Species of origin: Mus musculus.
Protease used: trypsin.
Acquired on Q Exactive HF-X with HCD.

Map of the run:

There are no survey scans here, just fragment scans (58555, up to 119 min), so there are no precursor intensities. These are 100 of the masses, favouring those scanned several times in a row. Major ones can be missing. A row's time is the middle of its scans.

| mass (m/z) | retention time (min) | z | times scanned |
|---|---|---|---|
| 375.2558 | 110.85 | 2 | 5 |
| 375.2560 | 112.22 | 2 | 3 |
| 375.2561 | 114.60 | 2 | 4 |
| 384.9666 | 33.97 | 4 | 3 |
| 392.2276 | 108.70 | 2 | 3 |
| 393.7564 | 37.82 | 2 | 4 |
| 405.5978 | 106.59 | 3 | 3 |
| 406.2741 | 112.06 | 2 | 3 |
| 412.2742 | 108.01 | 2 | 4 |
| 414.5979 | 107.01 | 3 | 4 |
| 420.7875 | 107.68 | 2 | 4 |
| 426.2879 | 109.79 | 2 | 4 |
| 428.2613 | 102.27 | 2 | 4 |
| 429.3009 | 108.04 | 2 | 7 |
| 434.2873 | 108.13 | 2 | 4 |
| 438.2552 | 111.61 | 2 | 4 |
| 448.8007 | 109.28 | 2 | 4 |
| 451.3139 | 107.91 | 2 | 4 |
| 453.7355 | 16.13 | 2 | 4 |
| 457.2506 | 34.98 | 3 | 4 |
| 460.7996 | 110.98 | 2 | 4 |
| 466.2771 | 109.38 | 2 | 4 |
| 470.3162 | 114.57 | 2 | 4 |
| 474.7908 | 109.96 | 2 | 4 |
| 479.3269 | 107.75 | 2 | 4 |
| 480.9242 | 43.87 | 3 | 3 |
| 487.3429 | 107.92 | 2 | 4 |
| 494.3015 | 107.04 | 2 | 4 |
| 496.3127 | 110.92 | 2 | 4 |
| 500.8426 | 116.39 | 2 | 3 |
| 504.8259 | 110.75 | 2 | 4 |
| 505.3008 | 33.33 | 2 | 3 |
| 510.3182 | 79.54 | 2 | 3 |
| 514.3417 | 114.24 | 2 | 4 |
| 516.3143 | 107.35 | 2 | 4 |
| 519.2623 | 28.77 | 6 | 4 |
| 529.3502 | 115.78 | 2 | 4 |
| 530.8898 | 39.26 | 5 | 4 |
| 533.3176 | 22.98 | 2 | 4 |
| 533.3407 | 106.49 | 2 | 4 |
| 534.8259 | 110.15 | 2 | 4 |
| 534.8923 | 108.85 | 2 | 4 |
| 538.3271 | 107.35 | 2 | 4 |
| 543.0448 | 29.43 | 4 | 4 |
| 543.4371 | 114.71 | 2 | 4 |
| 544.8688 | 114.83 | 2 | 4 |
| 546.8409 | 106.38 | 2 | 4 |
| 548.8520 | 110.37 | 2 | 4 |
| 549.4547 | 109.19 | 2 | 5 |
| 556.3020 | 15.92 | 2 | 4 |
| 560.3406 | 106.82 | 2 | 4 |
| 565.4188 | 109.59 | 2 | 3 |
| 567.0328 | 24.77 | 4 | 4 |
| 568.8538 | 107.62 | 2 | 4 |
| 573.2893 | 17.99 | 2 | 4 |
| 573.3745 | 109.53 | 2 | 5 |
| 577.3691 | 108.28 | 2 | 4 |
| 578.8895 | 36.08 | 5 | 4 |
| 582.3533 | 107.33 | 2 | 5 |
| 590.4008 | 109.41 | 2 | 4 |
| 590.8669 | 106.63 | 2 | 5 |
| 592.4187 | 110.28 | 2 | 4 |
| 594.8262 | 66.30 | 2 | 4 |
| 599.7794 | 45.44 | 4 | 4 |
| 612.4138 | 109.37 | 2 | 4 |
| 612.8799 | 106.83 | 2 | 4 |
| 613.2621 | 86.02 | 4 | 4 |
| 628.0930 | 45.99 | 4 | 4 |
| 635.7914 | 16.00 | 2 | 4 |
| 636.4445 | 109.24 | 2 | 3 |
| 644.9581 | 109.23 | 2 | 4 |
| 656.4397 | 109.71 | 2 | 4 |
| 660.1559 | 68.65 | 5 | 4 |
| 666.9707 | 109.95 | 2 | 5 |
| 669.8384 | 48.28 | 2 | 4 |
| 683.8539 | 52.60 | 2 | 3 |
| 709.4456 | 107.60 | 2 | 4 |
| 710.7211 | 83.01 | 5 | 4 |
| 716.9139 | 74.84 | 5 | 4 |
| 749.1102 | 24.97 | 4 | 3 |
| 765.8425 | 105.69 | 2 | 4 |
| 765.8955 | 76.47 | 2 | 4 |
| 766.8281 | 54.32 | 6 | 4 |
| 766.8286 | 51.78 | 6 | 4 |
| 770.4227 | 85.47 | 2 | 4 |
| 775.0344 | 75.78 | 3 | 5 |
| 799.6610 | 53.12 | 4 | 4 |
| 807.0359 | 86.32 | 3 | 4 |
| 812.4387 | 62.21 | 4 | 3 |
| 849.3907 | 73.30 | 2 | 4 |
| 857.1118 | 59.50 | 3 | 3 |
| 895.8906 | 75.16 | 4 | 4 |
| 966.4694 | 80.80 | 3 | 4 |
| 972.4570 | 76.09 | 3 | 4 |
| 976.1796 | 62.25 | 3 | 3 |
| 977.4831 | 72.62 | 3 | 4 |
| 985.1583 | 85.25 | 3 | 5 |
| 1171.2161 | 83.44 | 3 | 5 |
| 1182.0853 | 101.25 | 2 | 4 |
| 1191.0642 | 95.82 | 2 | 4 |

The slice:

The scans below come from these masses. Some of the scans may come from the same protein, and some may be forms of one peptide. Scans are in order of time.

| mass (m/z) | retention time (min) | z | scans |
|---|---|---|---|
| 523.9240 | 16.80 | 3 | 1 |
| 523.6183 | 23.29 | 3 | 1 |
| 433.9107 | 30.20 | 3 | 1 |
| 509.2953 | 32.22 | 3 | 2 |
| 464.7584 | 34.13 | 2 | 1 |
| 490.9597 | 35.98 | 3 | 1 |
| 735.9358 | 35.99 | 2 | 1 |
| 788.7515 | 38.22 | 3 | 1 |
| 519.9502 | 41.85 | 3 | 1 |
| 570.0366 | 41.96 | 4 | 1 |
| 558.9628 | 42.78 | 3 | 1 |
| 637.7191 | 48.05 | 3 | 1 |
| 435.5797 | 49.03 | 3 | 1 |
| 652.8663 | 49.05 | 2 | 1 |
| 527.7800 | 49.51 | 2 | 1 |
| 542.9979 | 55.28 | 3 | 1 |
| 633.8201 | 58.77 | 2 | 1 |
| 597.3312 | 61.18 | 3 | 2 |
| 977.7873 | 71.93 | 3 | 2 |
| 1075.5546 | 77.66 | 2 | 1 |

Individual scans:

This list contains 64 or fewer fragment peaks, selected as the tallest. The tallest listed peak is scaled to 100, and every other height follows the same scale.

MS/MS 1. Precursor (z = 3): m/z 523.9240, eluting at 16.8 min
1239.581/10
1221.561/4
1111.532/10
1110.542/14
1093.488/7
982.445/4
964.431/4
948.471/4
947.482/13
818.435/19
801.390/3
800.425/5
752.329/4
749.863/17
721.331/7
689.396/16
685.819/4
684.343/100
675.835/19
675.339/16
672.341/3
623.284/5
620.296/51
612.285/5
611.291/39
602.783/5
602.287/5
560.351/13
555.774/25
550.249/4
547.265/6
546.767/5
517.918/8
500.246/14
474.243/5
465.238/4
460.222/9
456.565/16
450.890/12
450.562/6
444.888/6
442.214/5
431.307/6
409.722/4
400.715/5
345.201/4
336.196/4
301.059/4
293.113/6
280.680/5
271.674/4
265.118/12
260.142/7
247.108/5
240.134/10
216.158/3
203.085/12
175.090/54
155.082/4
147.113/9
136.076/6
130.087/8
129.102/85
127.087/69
Fragment matches:
  147.113 y1
  431.307 y3
  216.158 y3^2
  560.351 y4
  280.680 y4^2
  689.396 y5
  345.201 y5^2
  818.435 y6
  409.722 y6^2
  129.102 y1-18
  130.087 y1-17
  271.674 y4-18^2
  336.196 y5-18^2
  800.425 y6-18
  400.715 y6-18^2
Matches: {"QTIM[Oxidation]EMEEEKRK via the M+2 peak": 0.45, "QTIMEM[Oxidation]EEEKRK via the M+2 peak": 0.20}
From: Filamin A-interacting protein 1-like (Filip1l, Q6P6L0), if the peptide is right

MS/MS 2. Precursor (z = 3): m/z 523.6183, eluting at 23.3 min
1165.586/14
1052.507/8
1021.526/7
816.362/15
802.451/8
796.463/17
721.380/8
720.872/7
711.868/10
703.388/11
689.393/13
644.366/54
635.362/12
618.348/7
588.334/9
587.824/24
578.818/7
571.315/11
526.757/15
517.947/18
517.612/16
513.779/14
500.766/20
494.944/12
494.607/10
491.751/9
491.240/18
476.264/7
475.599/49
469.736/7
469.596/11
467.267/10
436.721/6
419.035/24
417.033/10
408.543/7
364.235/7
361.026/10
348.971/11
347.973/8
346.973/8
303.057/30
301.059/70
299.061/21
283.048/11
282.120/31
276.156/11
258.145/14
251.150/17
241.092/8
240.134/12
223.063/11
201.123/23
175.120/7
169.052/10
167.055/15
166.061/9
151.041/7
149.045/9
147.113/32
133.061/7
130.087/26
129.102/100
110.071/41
Fragment matches:
  147.113 y1
  276.156 y2
  703.388 y6
  587.824 y10^2
  644.366 y11^2
  475.599 y12^3
  494.607 y13^3
  282.120 b3
  491.240 b9^2
  1052.507 b10
  526.757 b10^2
  1165.586 b11
  711.868 b13^2
  129.102 y1-18
  130.087 y1-17
  258.145 y2-18
  578.818 y10-18^2
  635.362 y11-18^2
  517.612 p-18^3
  517.947 p-17^3
  110.071 H immonium
  494.944 y13^3+i
Matches: {"SGHLSREVDALKEK": 0.99}
From: Filamin A-interacting protein 1-like (Filip1l, Q6P6L0)

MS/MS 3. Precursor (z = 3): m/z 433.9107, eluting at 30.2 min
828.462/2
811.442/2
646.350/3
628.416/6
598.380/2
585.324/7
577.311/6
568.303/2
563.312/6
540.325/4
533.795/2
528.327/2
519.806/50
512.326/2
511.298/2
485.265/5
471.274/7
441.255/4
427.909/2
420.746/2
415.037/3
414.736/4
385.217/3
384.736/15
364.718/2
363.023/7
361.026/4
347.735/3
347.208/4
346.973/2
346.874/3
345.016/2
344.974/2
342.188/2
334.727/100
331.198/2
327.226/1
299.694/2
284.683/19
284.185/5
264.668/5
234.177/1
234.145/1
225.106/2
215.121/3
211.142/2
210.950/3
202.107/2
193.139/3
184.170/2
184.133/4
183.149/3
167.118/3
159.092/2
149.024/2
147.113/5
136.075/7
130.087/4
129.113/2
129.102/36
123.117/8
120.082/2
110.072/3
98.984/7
Fragment matches:
  147.113 y1
  234.145 y2
  331.198 y3
  385.217 b3
  420.746 b6^2
  485.265 b7^2
  533.795 b8^2
  577.311 b9^2
  129.102 y1-18
  130.087 y1-17
  563.312 y9-18^2
  568.303 b9-18^2
  129.113 a1
  427.909 p-18^3
  159.092 W immonium
Matches: {"RVELWREPSK": 0.90}
From: Multiple PDZ domain protein (Mpdz, Q8VBX6)

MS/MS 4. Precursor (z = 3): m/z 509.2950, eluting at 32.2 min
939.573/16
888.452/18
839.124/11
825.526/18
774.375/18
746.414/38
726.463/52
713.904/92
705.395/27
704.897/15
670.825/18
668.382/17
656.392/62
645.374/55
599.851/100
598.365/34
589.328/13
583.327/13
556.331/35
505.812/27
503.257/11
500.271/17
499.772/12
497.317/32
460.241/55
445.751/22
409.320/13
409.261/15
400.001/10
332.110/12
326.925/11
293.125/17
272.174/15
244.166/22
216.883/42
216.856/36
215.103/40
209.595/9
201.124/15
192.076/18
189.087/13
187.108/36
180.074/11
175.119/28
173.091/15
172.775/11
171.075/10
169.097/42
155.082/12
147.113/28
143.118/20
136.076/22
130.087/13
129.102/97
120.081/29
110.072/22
Fragment matches:
  175.119 y1
  272.174 y2
  497.317 y4
  598.365 y5
  726.463 y6
  825.526 y7
  939.573 y8
  505.812 y9^2
  556.331 y10^2
  599.851 y11^2
  656.392 y12^2
  713.904 y13^2
  215.103 b2
  704.897 y13-18^2
  705.395 y13-17^2
  187.108 a2
  155.082 int. TA-18
  171.075 int. ST-18
  173.091 int. TA
  189.087 int. ST
  201.124 int. LS
Matches: {"VDLSTANVKTPKPR": 0.99}
From: Small ribosomal subunit protein mS31 (Mrps31, Q61733)

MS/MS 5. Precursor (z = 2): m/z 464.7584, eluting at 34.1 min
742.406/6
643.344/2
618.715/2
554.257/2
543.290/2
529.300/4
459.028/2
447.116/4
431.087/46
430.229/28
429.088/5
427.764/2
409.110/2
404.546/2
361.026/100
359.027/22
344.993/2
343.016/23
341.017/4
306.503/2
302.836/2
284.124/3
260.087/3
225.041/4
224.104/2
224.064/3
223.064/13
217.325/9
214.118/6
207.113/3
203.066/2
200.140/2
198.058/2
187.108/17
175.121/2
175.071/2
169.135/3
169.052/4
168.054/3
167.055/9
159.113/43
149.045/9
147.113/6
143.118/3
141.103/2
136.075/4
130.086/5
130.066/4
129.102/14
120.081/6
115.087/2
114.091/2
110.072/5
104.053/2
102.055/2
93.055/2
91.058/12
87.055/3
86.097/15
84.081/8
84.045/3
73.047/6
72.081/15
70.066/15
Fragment matches:
  147.113 y1
  430.229 y4
  529.300 y5
  643.344 y6
  742.406 y7
  187.108 b2
  129.102 y1-18
  130.086 y1-17
  159.113 a2
  284.124 int. PGE
  70.066 P immonium
  72.081 V immonium
  84.045 E-18 immonium
  84.081 K-17 immonium
  87.055 N immonium
  102.055 E immonium
Matches: {"SVVNVPGEK": 0.99}
From: Apoptosis-stimulating of p53 protein 1 (Ppp1r13b, Q62415)

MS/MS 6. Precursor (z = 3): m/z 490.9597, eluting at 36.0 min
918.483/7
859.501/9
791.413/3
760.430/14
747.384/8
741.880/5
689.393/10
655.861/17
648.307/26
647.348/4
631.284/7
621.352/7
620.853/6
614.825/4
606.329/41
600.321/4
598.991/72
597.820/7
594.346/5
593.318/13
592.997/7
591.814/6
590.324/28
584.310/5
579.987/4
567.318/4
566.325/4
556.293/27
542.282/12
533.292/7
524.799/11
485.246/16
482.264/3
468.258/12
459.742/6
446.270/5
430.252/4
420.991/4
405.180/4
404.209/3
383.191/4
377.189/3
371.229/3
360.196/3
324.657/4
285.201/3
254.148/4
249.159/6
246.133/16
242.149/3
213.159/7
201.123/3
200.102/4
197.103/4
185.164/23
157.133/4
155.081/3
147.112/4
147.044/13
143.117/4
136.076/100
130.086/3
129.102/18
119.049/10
Fragment matches:
  147.112 y1
  446.270 y5
  590.324 y7
  689.393 y8
  760.430 y9
  859.501 y10
  430.252 y10^2
  213.159 b2
  129.102 y1-18
  130.086 y1-17
  620.853 y14-18^2
  185.164 a2
  621.352 y14-18^2+i
Matches: {"VLQATVVAVGSGGKGK": 0.90}
From: 10 kDa heat shock protein, mitochondrial (Hspe1, Q64433)

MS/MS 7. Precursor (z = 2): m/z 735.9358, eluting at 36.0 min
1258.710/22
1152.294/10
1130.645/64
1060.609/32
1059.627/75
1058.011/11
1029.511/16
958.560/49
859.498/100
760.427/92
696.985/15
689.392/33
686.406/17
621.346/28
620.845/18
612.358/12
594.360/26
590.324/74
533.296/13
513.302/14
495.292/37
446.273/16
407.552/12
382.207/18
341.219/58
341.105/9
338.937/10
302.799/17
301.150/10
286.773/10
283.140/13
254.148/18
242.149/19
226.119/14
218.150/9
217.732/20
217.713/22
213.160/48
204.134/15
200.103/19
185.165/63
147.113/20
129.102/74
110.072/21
The same neutral mass as scan 6, at another charge and at about the same time. Shared peaks include that scan's b2, y1, y5, y7, y8, y9 and y10.
Fragment matches:
  147.113 y1
  204.134 y2
  446.273 y5
  533.296 y6
  590.324 y7
  689.392 y8
  760.427 y9
  859.498 y10
  958.560 y11
  1059.627 y12
  1130.645 y13
  1258.710 y14
  686.406 y15^2
  213.160 b2
  341.219 b3
  513.302 b5
  129.102 y1-18
  620.845 y14-18^2
  621.346 y14-17^2
  495.292 b5-18
  594.360 b6-18
  185.165 a2
  200.103 int. QA
  242.149 int. LQ
  283.140 int. QAT-18
  301.150 int. QAT
Matches: {"VLQATVVAVGSGGKGK": 0.99}
From: 10 kDa heat shock protein, mitochondrial (Hspe1, Q64433)

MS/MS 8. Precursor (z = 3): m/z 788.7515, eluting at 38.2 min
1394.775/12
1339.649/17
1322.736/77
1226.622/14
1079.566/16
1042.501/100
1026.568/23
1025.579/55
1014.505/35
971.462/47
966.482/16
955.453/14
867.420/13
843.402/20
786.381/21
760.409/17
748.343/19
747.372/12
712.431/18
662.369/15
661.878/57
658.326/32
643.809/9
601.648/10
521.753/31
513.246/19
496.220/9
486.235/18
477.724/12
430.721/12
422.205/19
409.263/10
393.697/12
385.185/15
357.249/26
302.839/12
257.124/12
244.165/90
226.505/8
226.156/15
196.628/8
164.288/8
Fragment matches:
  244.165 y2
  357.249 y3
  712.431 y6
  1025.579 y9
  1322.736 y12
  661.878 y12^2
  658.326 b6
  786.381 b7
  393.697 b7^2
  843.402 b8
  422.205 b8^2
  971.462 b9
  486.235 b9^2
  1042.501 b10
  521.753 b10^2
  226.156 y2-18
  513.246 b5-17
  257.124 b5-17^2
  385.185 b7-17^2
  477.724 b9-17^2
  1014.505 a10
Matches: {"TRNTGQQGQAPSLGQQQQVLPK": 0.90}
From: Mediator of RNA polymerase II transcription subunit 13 (Med13, Q5SWW4)

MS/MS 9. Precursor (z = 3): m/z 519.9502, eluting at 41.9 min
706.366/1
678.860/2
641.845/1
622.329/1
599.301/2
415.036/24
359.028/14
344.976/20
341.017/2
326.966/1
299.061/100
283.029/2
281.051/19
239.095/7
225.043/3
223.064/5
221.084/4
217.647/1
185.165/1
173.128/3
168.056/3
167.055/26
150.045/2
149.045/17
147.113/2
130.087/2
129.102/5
Fragment matches:
  147.113 y1
  599.301 b10^2
  706.366 b12^2
  129.102 y1-18
  130.087 y1-17
Matches: {"NRDLGREIENLTK": 0.60}
From: Filamin A-interacting protein 1-like (Filip1l, Q6P6L0), if the peptide is right

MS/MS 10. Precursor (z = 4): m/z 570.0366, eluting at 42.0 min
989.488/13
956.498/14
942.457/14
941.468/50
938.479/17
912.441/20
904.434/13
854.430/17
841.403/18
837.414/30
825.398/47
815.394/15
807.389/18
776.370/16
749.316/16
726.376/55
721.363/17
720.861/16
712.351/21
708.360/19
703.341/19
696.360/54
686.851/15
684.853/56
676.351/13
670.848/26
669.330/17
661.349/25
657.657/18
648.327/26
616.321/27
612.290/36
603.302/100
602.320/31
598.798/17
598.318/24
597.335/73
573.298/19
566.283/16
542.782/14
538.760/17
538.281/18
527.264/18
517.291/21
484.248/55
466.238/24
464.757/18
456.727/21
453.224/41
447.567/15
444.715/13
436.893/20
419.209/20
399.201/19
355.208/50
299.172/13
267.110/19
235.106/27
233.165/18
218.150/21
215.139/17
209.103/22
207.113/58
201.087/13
Fragment matches:
  218.150 y2
  355.208 y3
  484.248 y4
  597.335 y5
  299.172 y5^2
  726.376 y6
  854.430 y7
  941.468 y8
  235.106 b2
  749.316 b6
  538.760 b9^2
  612.290 b10^2
  712.351 b12^2
  776.370 b13^2
  466.238 y4-18
  708.360 y6-18
  837.414 y7-17
  419.209 y7-17^2
  956.498 y16-17^2
  703.341 b12-18^2
  207.113 a2
Matches: {"YANERDKAQFLSQELEHAK": 0.99}
From: Filamin A-interacting protein 1-like (Filip1l, Q6P6L0)

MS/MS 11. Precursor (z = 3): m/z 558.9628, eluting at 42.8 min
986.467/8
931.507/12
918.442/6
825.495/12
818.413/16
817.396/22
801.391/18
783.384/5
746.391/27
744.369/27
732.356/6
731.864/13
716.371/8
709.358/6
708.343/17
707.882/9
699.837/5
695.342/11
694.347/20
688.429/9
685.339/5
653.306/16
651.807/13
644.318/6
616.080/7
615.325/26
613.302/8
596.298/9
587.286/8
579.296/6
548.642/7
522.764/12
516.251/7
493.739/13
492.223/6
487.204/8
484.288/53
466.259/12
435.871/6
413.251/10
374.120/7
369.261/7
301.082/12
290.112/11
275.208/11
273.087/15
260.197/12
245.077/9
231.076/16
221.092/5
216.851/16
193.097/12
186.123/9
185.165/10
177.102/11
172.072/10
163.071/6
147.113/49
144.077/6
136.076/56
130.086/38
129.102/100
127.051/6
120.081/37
Fragment matches:
  147.113 y1
  260.197 y2
  746.391 y6
  931.507 y8
  466.259 y8^2
  596.298 y10^2
  369.261 b3
  484.288 b4
  615.325 b5
  744.369 b6
  801.391 b7
  522.764 b9^2
  587.286 b10^2
  651.807 b11^2
  708.343 b12^2
  129.102 y1-18
  130.086 y1-17
  120.081 b2-17^2
  783.384 b7-18
  699.837 b12-17^2
  716.371 a6
  374.120 int. DEE
  487.204 int. DEEL
Matches: {"RVLDMEGKDEELIK": 0.99}
From: Filamin A-interacting protein 1-like (Filip1l, Q6P6L0)

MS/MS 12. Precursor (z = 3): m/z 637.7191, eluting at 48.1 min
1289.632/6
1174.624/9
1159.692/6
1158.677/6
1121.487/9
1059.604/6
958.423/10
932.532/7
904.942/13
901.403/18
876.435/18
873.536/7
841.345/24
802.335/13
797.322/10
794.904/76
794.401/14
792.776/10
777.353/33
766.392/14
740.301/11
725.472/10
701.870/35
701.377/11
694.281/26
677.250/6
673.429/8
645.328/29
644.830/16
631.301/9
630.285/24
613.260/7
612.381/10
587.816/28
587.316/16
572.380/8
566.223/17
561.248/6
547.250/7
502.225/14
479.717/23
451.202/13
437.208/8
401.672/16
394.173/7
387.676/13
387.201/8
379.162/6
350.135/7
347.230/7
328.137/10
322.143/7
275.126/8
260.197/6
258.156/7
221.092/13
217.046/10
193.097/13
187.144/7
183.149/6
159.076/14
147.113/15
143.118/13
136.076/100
Fragment matches:
  147.113 y1
  572.380 y5
  673.429 y6
  873.536 y8
  612.381 b5
  725.472 b6
Matches: {"QRITILQNASITPIKSK": 0.90}
From: Filamin A-interacting protein 1-like (Filip1l, Q6P6L0)
Likely interfering peptide: HHHENFVGYQDDNLFQDEM[Oxidation]R/4 at m/z 637.52, with b2 275.126, y3 451.202, y4 566.223, y5 694.281, b6 802.335, b7 901.403, b9 1121.487

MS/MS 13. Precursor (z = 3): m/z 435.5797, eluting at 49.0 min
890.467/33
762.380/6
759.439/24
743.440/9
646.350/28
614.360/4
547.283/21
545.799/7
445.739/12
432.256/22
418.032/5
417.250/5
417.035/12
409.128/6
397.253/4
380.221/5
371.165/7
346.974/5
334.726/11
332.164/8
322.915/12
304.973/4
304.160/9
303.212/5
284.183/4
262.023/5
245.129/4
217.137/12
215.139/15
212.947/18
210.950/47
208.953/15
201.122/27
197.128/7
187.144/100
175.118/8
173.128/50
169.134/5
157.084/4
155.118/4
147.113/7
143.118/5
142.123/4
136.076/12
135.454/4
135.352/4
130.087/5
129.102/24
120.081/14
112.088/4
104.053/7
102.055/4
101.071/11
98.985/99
Fragment matches:
  147.113 y1
  303.212 y2
  432.256 y3
  547.283 y4
  646.350 y5
  759.439 y6
  380.221 y6^2
  890.467 y7
  445.739 y7^2
  545.799 y9^2
  215.139 b2
  129.102 y1-18
  130.087 y1-17
  197.128 b2-18
  187.144 a2
  332.164 int. TVM
  102.055 E immonium
  104.053 M immonium
  112.088 R-17 immonium
Matches: {"TLTVMLVDERK": 0.99}
From: Filamin A-interacting protein 1-like (Filip1l, Q6P6L0)

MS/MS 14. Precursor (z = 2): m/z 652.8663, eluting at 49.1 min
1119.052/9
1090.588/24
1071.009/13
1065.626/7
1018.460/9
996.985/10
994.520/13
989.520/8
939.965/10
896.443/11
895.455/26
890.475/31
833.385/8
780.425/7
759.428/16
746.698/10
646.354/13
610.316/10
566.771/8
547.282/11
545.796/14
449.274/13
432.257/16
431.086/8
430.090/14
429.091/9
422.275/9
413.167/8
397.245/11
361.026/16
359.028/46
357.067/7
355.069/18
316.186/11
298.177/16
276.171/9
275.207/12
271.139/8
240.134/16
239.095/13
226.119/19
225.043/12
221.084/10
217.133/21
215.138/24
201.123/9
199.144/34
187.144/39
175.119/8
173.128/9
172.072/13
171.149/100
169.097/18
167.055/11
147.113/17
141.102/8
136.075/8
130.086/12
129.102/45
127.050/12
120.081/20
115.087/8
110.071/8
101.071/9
Same neutral mass as scan 13, at another charge and at about the same time. The peaks in common include scan 13's b2, y1, y3, y4, y5, y6, y7 and y9^2.
Fragment matches:
  147.113 y1
  432.257 y3
  547.282 y4
  646.354 y5
  759.428 y6
  890.475 y7
  1090.588 y9
  545.796 y9^2
  215.138 b2
  316.186 b3
  129.102 y1-18
  130.086 y1-17
  298.177 b3-18
  397.245 b4-18
  187.144 a2
Matches: {"TLTVMLVDERK": 0.99}
From: Filamin A-interacting protein 1-like (Filip1l, Q6P6L0)
Likely interfering peptide: VVGNPFDSRTEQGPQVDETQFKK/4 at m/z 652.33, with b2 199.144, y2 275.207, y3 422.275, y6 780.425, y7 895.455, y8 994.520

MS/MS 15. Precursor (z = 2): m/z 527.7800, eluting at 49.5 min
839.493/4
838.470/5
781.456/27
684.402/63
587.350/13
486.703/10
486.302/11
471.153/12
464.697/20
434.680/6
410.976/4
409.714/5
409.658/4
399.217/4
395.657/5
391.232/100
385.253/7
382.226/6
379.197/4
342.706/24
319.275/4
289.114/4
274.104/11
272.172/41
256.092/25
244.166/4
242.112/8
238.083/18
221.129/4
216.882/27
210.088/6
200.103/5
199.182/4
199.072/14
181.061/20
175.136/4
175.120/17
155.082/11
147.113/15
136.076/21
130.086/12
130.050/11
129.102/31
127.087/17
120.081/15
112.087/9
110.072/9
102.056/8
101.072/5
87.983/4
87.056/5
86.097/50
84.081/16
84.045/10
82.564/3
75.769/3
Fragment matches:
  175.120 y1
  272.172 y2
  385.253 y3
  486.302 y4
  684.402 y6
  342.706 y6^2
  155.082 b2
  242.112 b3
  127.087 a2
  84.045 E-18 immonium
  86.097 L/I immonium
  102.056 E immonium
  112.087 R-17 immonium
Matches: {"GPSETPTLPR": 0.85, "GPSEPTTLPR": 0.10}
From: Capping protein inhibiting regulator of actin (Cracd, Q3UP88)

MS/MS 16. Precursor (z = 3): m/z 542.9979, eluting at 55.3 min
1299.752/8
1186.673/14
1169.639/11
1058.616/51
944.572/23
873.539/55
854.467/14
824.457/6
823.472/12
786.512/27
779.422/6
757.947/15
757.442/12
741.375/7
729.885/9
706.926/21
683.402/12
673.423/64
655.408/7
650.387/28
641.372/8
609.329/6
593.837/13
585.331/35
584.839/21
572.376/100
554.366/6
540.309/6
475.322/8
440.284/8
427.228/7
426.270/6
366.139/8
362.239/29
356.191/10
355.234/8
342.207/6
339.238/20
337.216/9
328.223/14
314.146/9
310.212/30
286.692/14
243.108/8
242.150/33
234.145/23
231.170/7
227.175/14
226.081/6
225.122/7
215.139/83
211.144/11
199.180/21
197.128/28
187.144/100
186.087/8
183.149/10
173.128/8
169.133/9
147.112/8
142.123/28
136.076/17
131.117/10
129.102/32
Relative to scan 12, this peptide measures about 284.16 Da lighter. Recurring here: scan 12's y1, y5, y6 and y8. Shifted by that mass: scan 12's b5 to 328.223 (b3 here).
Fragment matches:
  147.112 y1
  234.145 y2
  362.239 y3
  475.322 y4
  572.376 y5
  286.692 y5^2
  673.423 y6
  337.216 y6^2
  786.512 y7
  873.539 y8
  944.572 y9
  1058.616 y10
  1186.673 y11
  593.837 y11^2
  1299.752 y12
  650.387 y12^2
  706.926 y13^2
  757.442 y14^2
  215.139 b2
  328.223 b3
  683.402 b6
  129.102 y1-18
  554.366 y5-18
  655.408 y6-18
  1169.639 y11-17
  584.839 y11-18^2
  585.331 y11-17^2
  641.372 y12-18^2
  197.128 b2-18
  310.212 b3-18
  823.472 b8-18
  824.457 b8-17
  187.144 a2
  183.149 int. PI-28
  186.087 int. NA
  199.180 int. IL-28
  211.144 int. PI
  227.175 int. IL
  242.150 int. LQ
  243.108 int. QN
  314.146 int. QNA
  339.238 int. PIK
  355.234 int. ILQ
  356.191 int. LQN
  426.270 int. PIKS
  427.228 int. LQNA
  440.284 int. TPIK
  757.947 y14^2+i
Matches: {"ITILQNASITPIKSK": 0.99}
From: Filamin A-interacting protein 1-like (Filip1l, Q6P6L0)

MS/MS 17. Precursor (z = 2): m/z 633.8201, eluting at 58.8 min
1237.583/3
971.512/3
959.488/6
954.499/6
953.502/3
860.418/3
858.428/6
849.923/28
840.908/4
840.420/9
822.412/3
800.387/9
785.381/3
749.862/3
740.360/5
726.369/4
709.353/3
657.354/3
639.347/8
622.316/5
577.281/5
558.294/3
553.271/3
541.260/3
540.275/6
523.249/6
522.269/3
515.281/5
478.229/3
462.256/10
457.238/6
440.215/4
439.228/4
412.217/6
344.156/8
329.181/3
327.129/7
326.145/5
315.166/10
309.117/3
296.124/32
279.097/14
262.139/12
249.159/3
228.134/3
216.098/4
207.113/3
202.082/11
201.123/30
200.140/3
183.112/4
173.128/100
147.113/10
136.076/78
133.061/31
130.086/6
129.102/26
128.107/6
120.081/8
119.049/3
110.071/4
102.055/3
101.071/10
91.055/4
Fragment matches:
  133.061 y1
  296.124 y2
  523.249 y4
  709.353 y6
  216.098 b2
  344.156 b3
  457.238 b4
  558.294 b5
  657.354 b6
  858.428 b8
  971.512 b9
  279.097 y2-17
  326.145 b3-18
  327.129 b3-17
  439.228 b4-18
  440.215 b4-17
  540.275 b5-18
  541.260 b5-17
  639.347 b6-18
  726.369 b7-18
  840.420 b8-18
  953.502 b9-18
  954.499 b9-17
  101.071 a1
  173.128 int. TV-28
  183.112 int. TV-18
  200.140 int. NI-28
  201.123 int. TV
  202.082 int. SN
  228.134 int. NI
  315.166 int. SNI
  329.181 int. SQI
  478.229 int. SNIY
  136.076 Y immonium
Matches: {"QSQITVSNIYN": 0.99}
From: Filamin A-interacting protein 1-like (Filip1l, Q6P6L0)

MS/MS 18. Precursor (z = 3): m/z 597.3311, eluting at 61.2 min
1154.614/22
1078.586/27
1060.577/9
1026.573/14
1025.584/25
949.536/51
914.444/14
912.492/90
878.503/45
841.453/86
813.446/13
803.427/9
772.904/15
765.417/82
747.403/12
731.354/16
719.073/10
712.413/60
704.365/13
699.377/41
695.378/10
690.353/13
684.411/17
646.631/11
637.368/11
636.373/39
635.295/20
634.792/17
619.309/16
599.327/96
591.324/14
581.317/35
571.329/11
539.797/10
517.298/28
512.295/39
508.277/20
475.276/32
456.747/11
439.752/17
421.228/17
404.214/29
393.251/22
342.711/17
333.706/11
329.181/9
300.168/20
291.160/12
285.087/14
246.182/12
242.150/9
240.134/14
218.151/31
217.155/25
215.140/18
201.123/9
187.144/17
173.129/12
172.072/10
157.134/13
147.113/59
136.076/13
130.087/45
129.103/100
Fragment matches:
  147.113 y1
  246.182 y2
  393.251 y3
  508.277 y4
  636.373 y5
  765.417 y6
  878.503 y7
  439.752 y7^2
  949.536 y8
  475.276 y8^2
  1078.586 y9
  539.797 y9^2
  512.295 b4
  599.327 b5
  300.168 b5^2
  712.413 b6
  841.453 b7
  421.228 b7^2
  912.492 b8
  456.747 b8^2
  1025.584 b9
  1154.614 b10
  699.377 b12^2
  772.904 b13^2
  129.103 y1-18
  130.087 y1-17
  747.403 y6-18
  1060.577 y9-18
  581.317 b5-18
  291.160 b5-18^2
  695.378 b6-17
  813.446 b14-18^2
  571.329 a5
  591.324 p-18^3
  173.129 int. SL-28
  201.123 int. SL
  242.150 int. LQ
  329.181 int. LQS
Matches: {"NRLQSLEAIEKDFVK": 0.99}
From: Filamin A-interacting protein 1-like (Filip1l, Q6P6L0)

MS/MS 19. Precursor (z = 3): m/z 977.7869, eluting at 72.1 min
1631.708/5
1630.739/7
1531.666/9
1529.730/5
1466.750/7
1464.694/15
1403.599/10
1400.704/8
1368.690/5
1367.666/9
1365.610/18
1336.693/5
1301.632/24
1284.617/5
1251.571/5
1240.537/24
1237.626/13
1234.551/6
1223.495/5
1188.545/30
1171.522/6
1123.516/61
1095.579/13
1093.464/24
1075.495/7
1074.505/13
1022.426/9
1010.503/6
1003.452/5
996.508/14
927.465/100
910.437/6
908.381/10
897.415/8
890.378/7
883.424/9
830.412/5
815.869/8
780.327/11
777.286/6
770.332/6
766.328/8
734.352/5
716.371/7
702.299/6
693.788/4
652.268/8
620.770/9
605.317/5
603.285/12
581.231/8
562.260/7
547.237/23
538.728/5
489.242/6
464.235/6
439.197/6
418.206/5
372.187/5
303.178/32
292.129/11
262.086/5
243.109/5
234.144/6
Fragment matches:
  234.144 y2
  1074.505 y10
  770.332 b6
  883.424 b7
  1630.739 b13
  815.869 b13^2
  1240.537 b21-17^2
Matches: {"VQEFEHINGRWSM[Oxidation]PELMPDPSAESK via the M+1 peak": 0.30, "VQEFEHINGRW[Oxidation]SMPELMPDPSAESK via the M+1 peak": 0.05}
From: a variant or close relative of Chromodomain-helicase-DNA-binding protein 4 (Chd4, Q6PDQ2), if the peptide is right

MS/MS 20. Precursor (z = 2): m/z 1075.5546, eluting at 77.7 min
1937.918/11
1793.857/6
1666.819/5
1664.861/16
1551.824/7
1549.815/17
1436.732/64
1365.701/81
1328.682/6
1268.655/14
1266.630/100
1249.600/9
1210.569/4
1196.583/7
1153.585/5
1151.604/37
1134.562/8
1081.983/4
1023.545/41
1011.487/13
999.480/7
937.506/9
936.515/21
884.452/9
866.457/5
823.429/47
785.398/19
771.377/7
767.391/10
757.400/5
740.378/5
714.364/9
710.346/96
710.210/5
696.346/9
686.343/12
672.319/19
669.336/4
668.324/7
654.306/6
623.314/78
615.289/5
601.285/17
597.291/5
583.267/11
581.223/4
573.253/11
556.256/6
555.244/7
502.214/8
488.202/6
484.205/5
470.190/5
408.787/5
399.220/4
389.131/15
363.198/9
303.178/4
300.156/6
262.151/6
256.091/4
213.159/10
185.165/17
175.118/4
Fragment matches:
  175.118 y1
  262.151 y2
  363.198 y3
  623.314 y5
  710.346 y6
  823.429 y7
  936.515 y8
  1023.545 y9
  1151.604 y10
  1266.630 y11
  1365.701 y12
  1436.732 y13
  1549.815 y14
  1664.861 y15
  1937.918 y18
  213.159 b2
  601.285 b6
  714.364 b7
  785.398 b8
  1134.562 y10-17
  1249.600 y11-17
  583.267 b6-18
  696.346 b7-18
  767.391 b8-18
  866.457 b9-18
  1196.583 b12-18
  185.165 a2
  300.156 int. DLA
  389.131 int. GSED
  399.220 int. DLAV
Matches: {"LVGSEDLAVDQSIISPYTSR": 0.99}
From: Cysteine-rich protein 2-binding protein (Kat14, Q8CID0)

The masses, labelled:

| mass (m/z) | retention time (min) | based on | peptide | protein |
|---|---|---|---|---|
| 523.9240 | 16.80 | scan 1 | QTIM[Oxidation]EMEEEKRK via the M+2 peak (only a guess) | Filip1l, if the peptide is right |
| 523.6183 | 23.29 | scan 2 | SGHLSREVDALKEK | Filip1l |
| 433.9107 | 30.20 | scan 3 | RVELWREPSK | Mpdz |
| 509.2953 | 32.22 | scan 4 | VDLSTANVKTPKPR | Mrps31 |
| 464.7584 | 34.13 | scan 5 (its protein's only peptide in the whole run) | SVVNVPGEK | Ppp1r13b (rests on one peptide) |
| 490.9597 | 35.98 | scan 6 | VLQATVVAVGSGGKGK | Hspe1 |
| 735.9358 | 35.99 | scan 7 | VLQATVVAVGSGGKGK | Hspe1 |
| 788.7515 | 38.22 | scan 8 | TRNTGQQGQAPSLGQQQQVLPK | Med13 |
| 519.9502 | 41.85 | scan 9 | NRDLGREIENLTK (uncertain) | Filip1l, if the peptide is right |
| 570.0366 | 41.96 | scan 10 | YANERDKAQFLSQELEHAK | Filip1l |
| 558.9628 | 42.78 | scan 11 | RVLDMEGKDEELIK | Filip1l |
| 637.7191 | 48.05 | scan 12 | QRITILQNASITPIKSK | Filip1l |
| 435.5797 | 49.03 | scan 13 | TLTVMLVDERK | Filip1l |
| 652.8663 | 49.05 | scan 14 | TLTVMLVDERK | Filip1l |
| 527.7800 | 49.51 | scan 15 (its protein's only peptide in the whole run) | GPSETPTLPR | Cracd (rests on one peptide) |
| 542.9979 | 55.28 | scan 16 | ITILQNASITPIKSK | Filip1l |
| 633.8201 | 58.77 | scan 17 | QSQITVSNIYN | Filip1l |
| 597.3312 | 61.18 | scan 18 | NRLQSLEAIEKDFVK | Filip1l |
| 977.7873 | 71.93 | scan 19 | VQEFEHINGRWSM[Oxidation]PELMPDPSAESK via the M+1 peak (only a guess) | a variant or close relative of Chd4, if the peptide is right |
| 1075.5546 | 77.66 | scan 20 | LVGSEDLAVDQSIISPYTSR | Kat14 |

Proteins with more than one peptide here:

- Scans 2, 10, 11, 12, 13, 14, 16, 17 and 18: 8 peptides of Filamin A-interacting protein 1-like (Filip1l, Q6P6L0). These scans cover residues 376-389, 493-503, 588-602, 661-679, 710-723, 942-958 and 1121-1131 of its 1131 residues. Scans 1 and 9 may belong here too.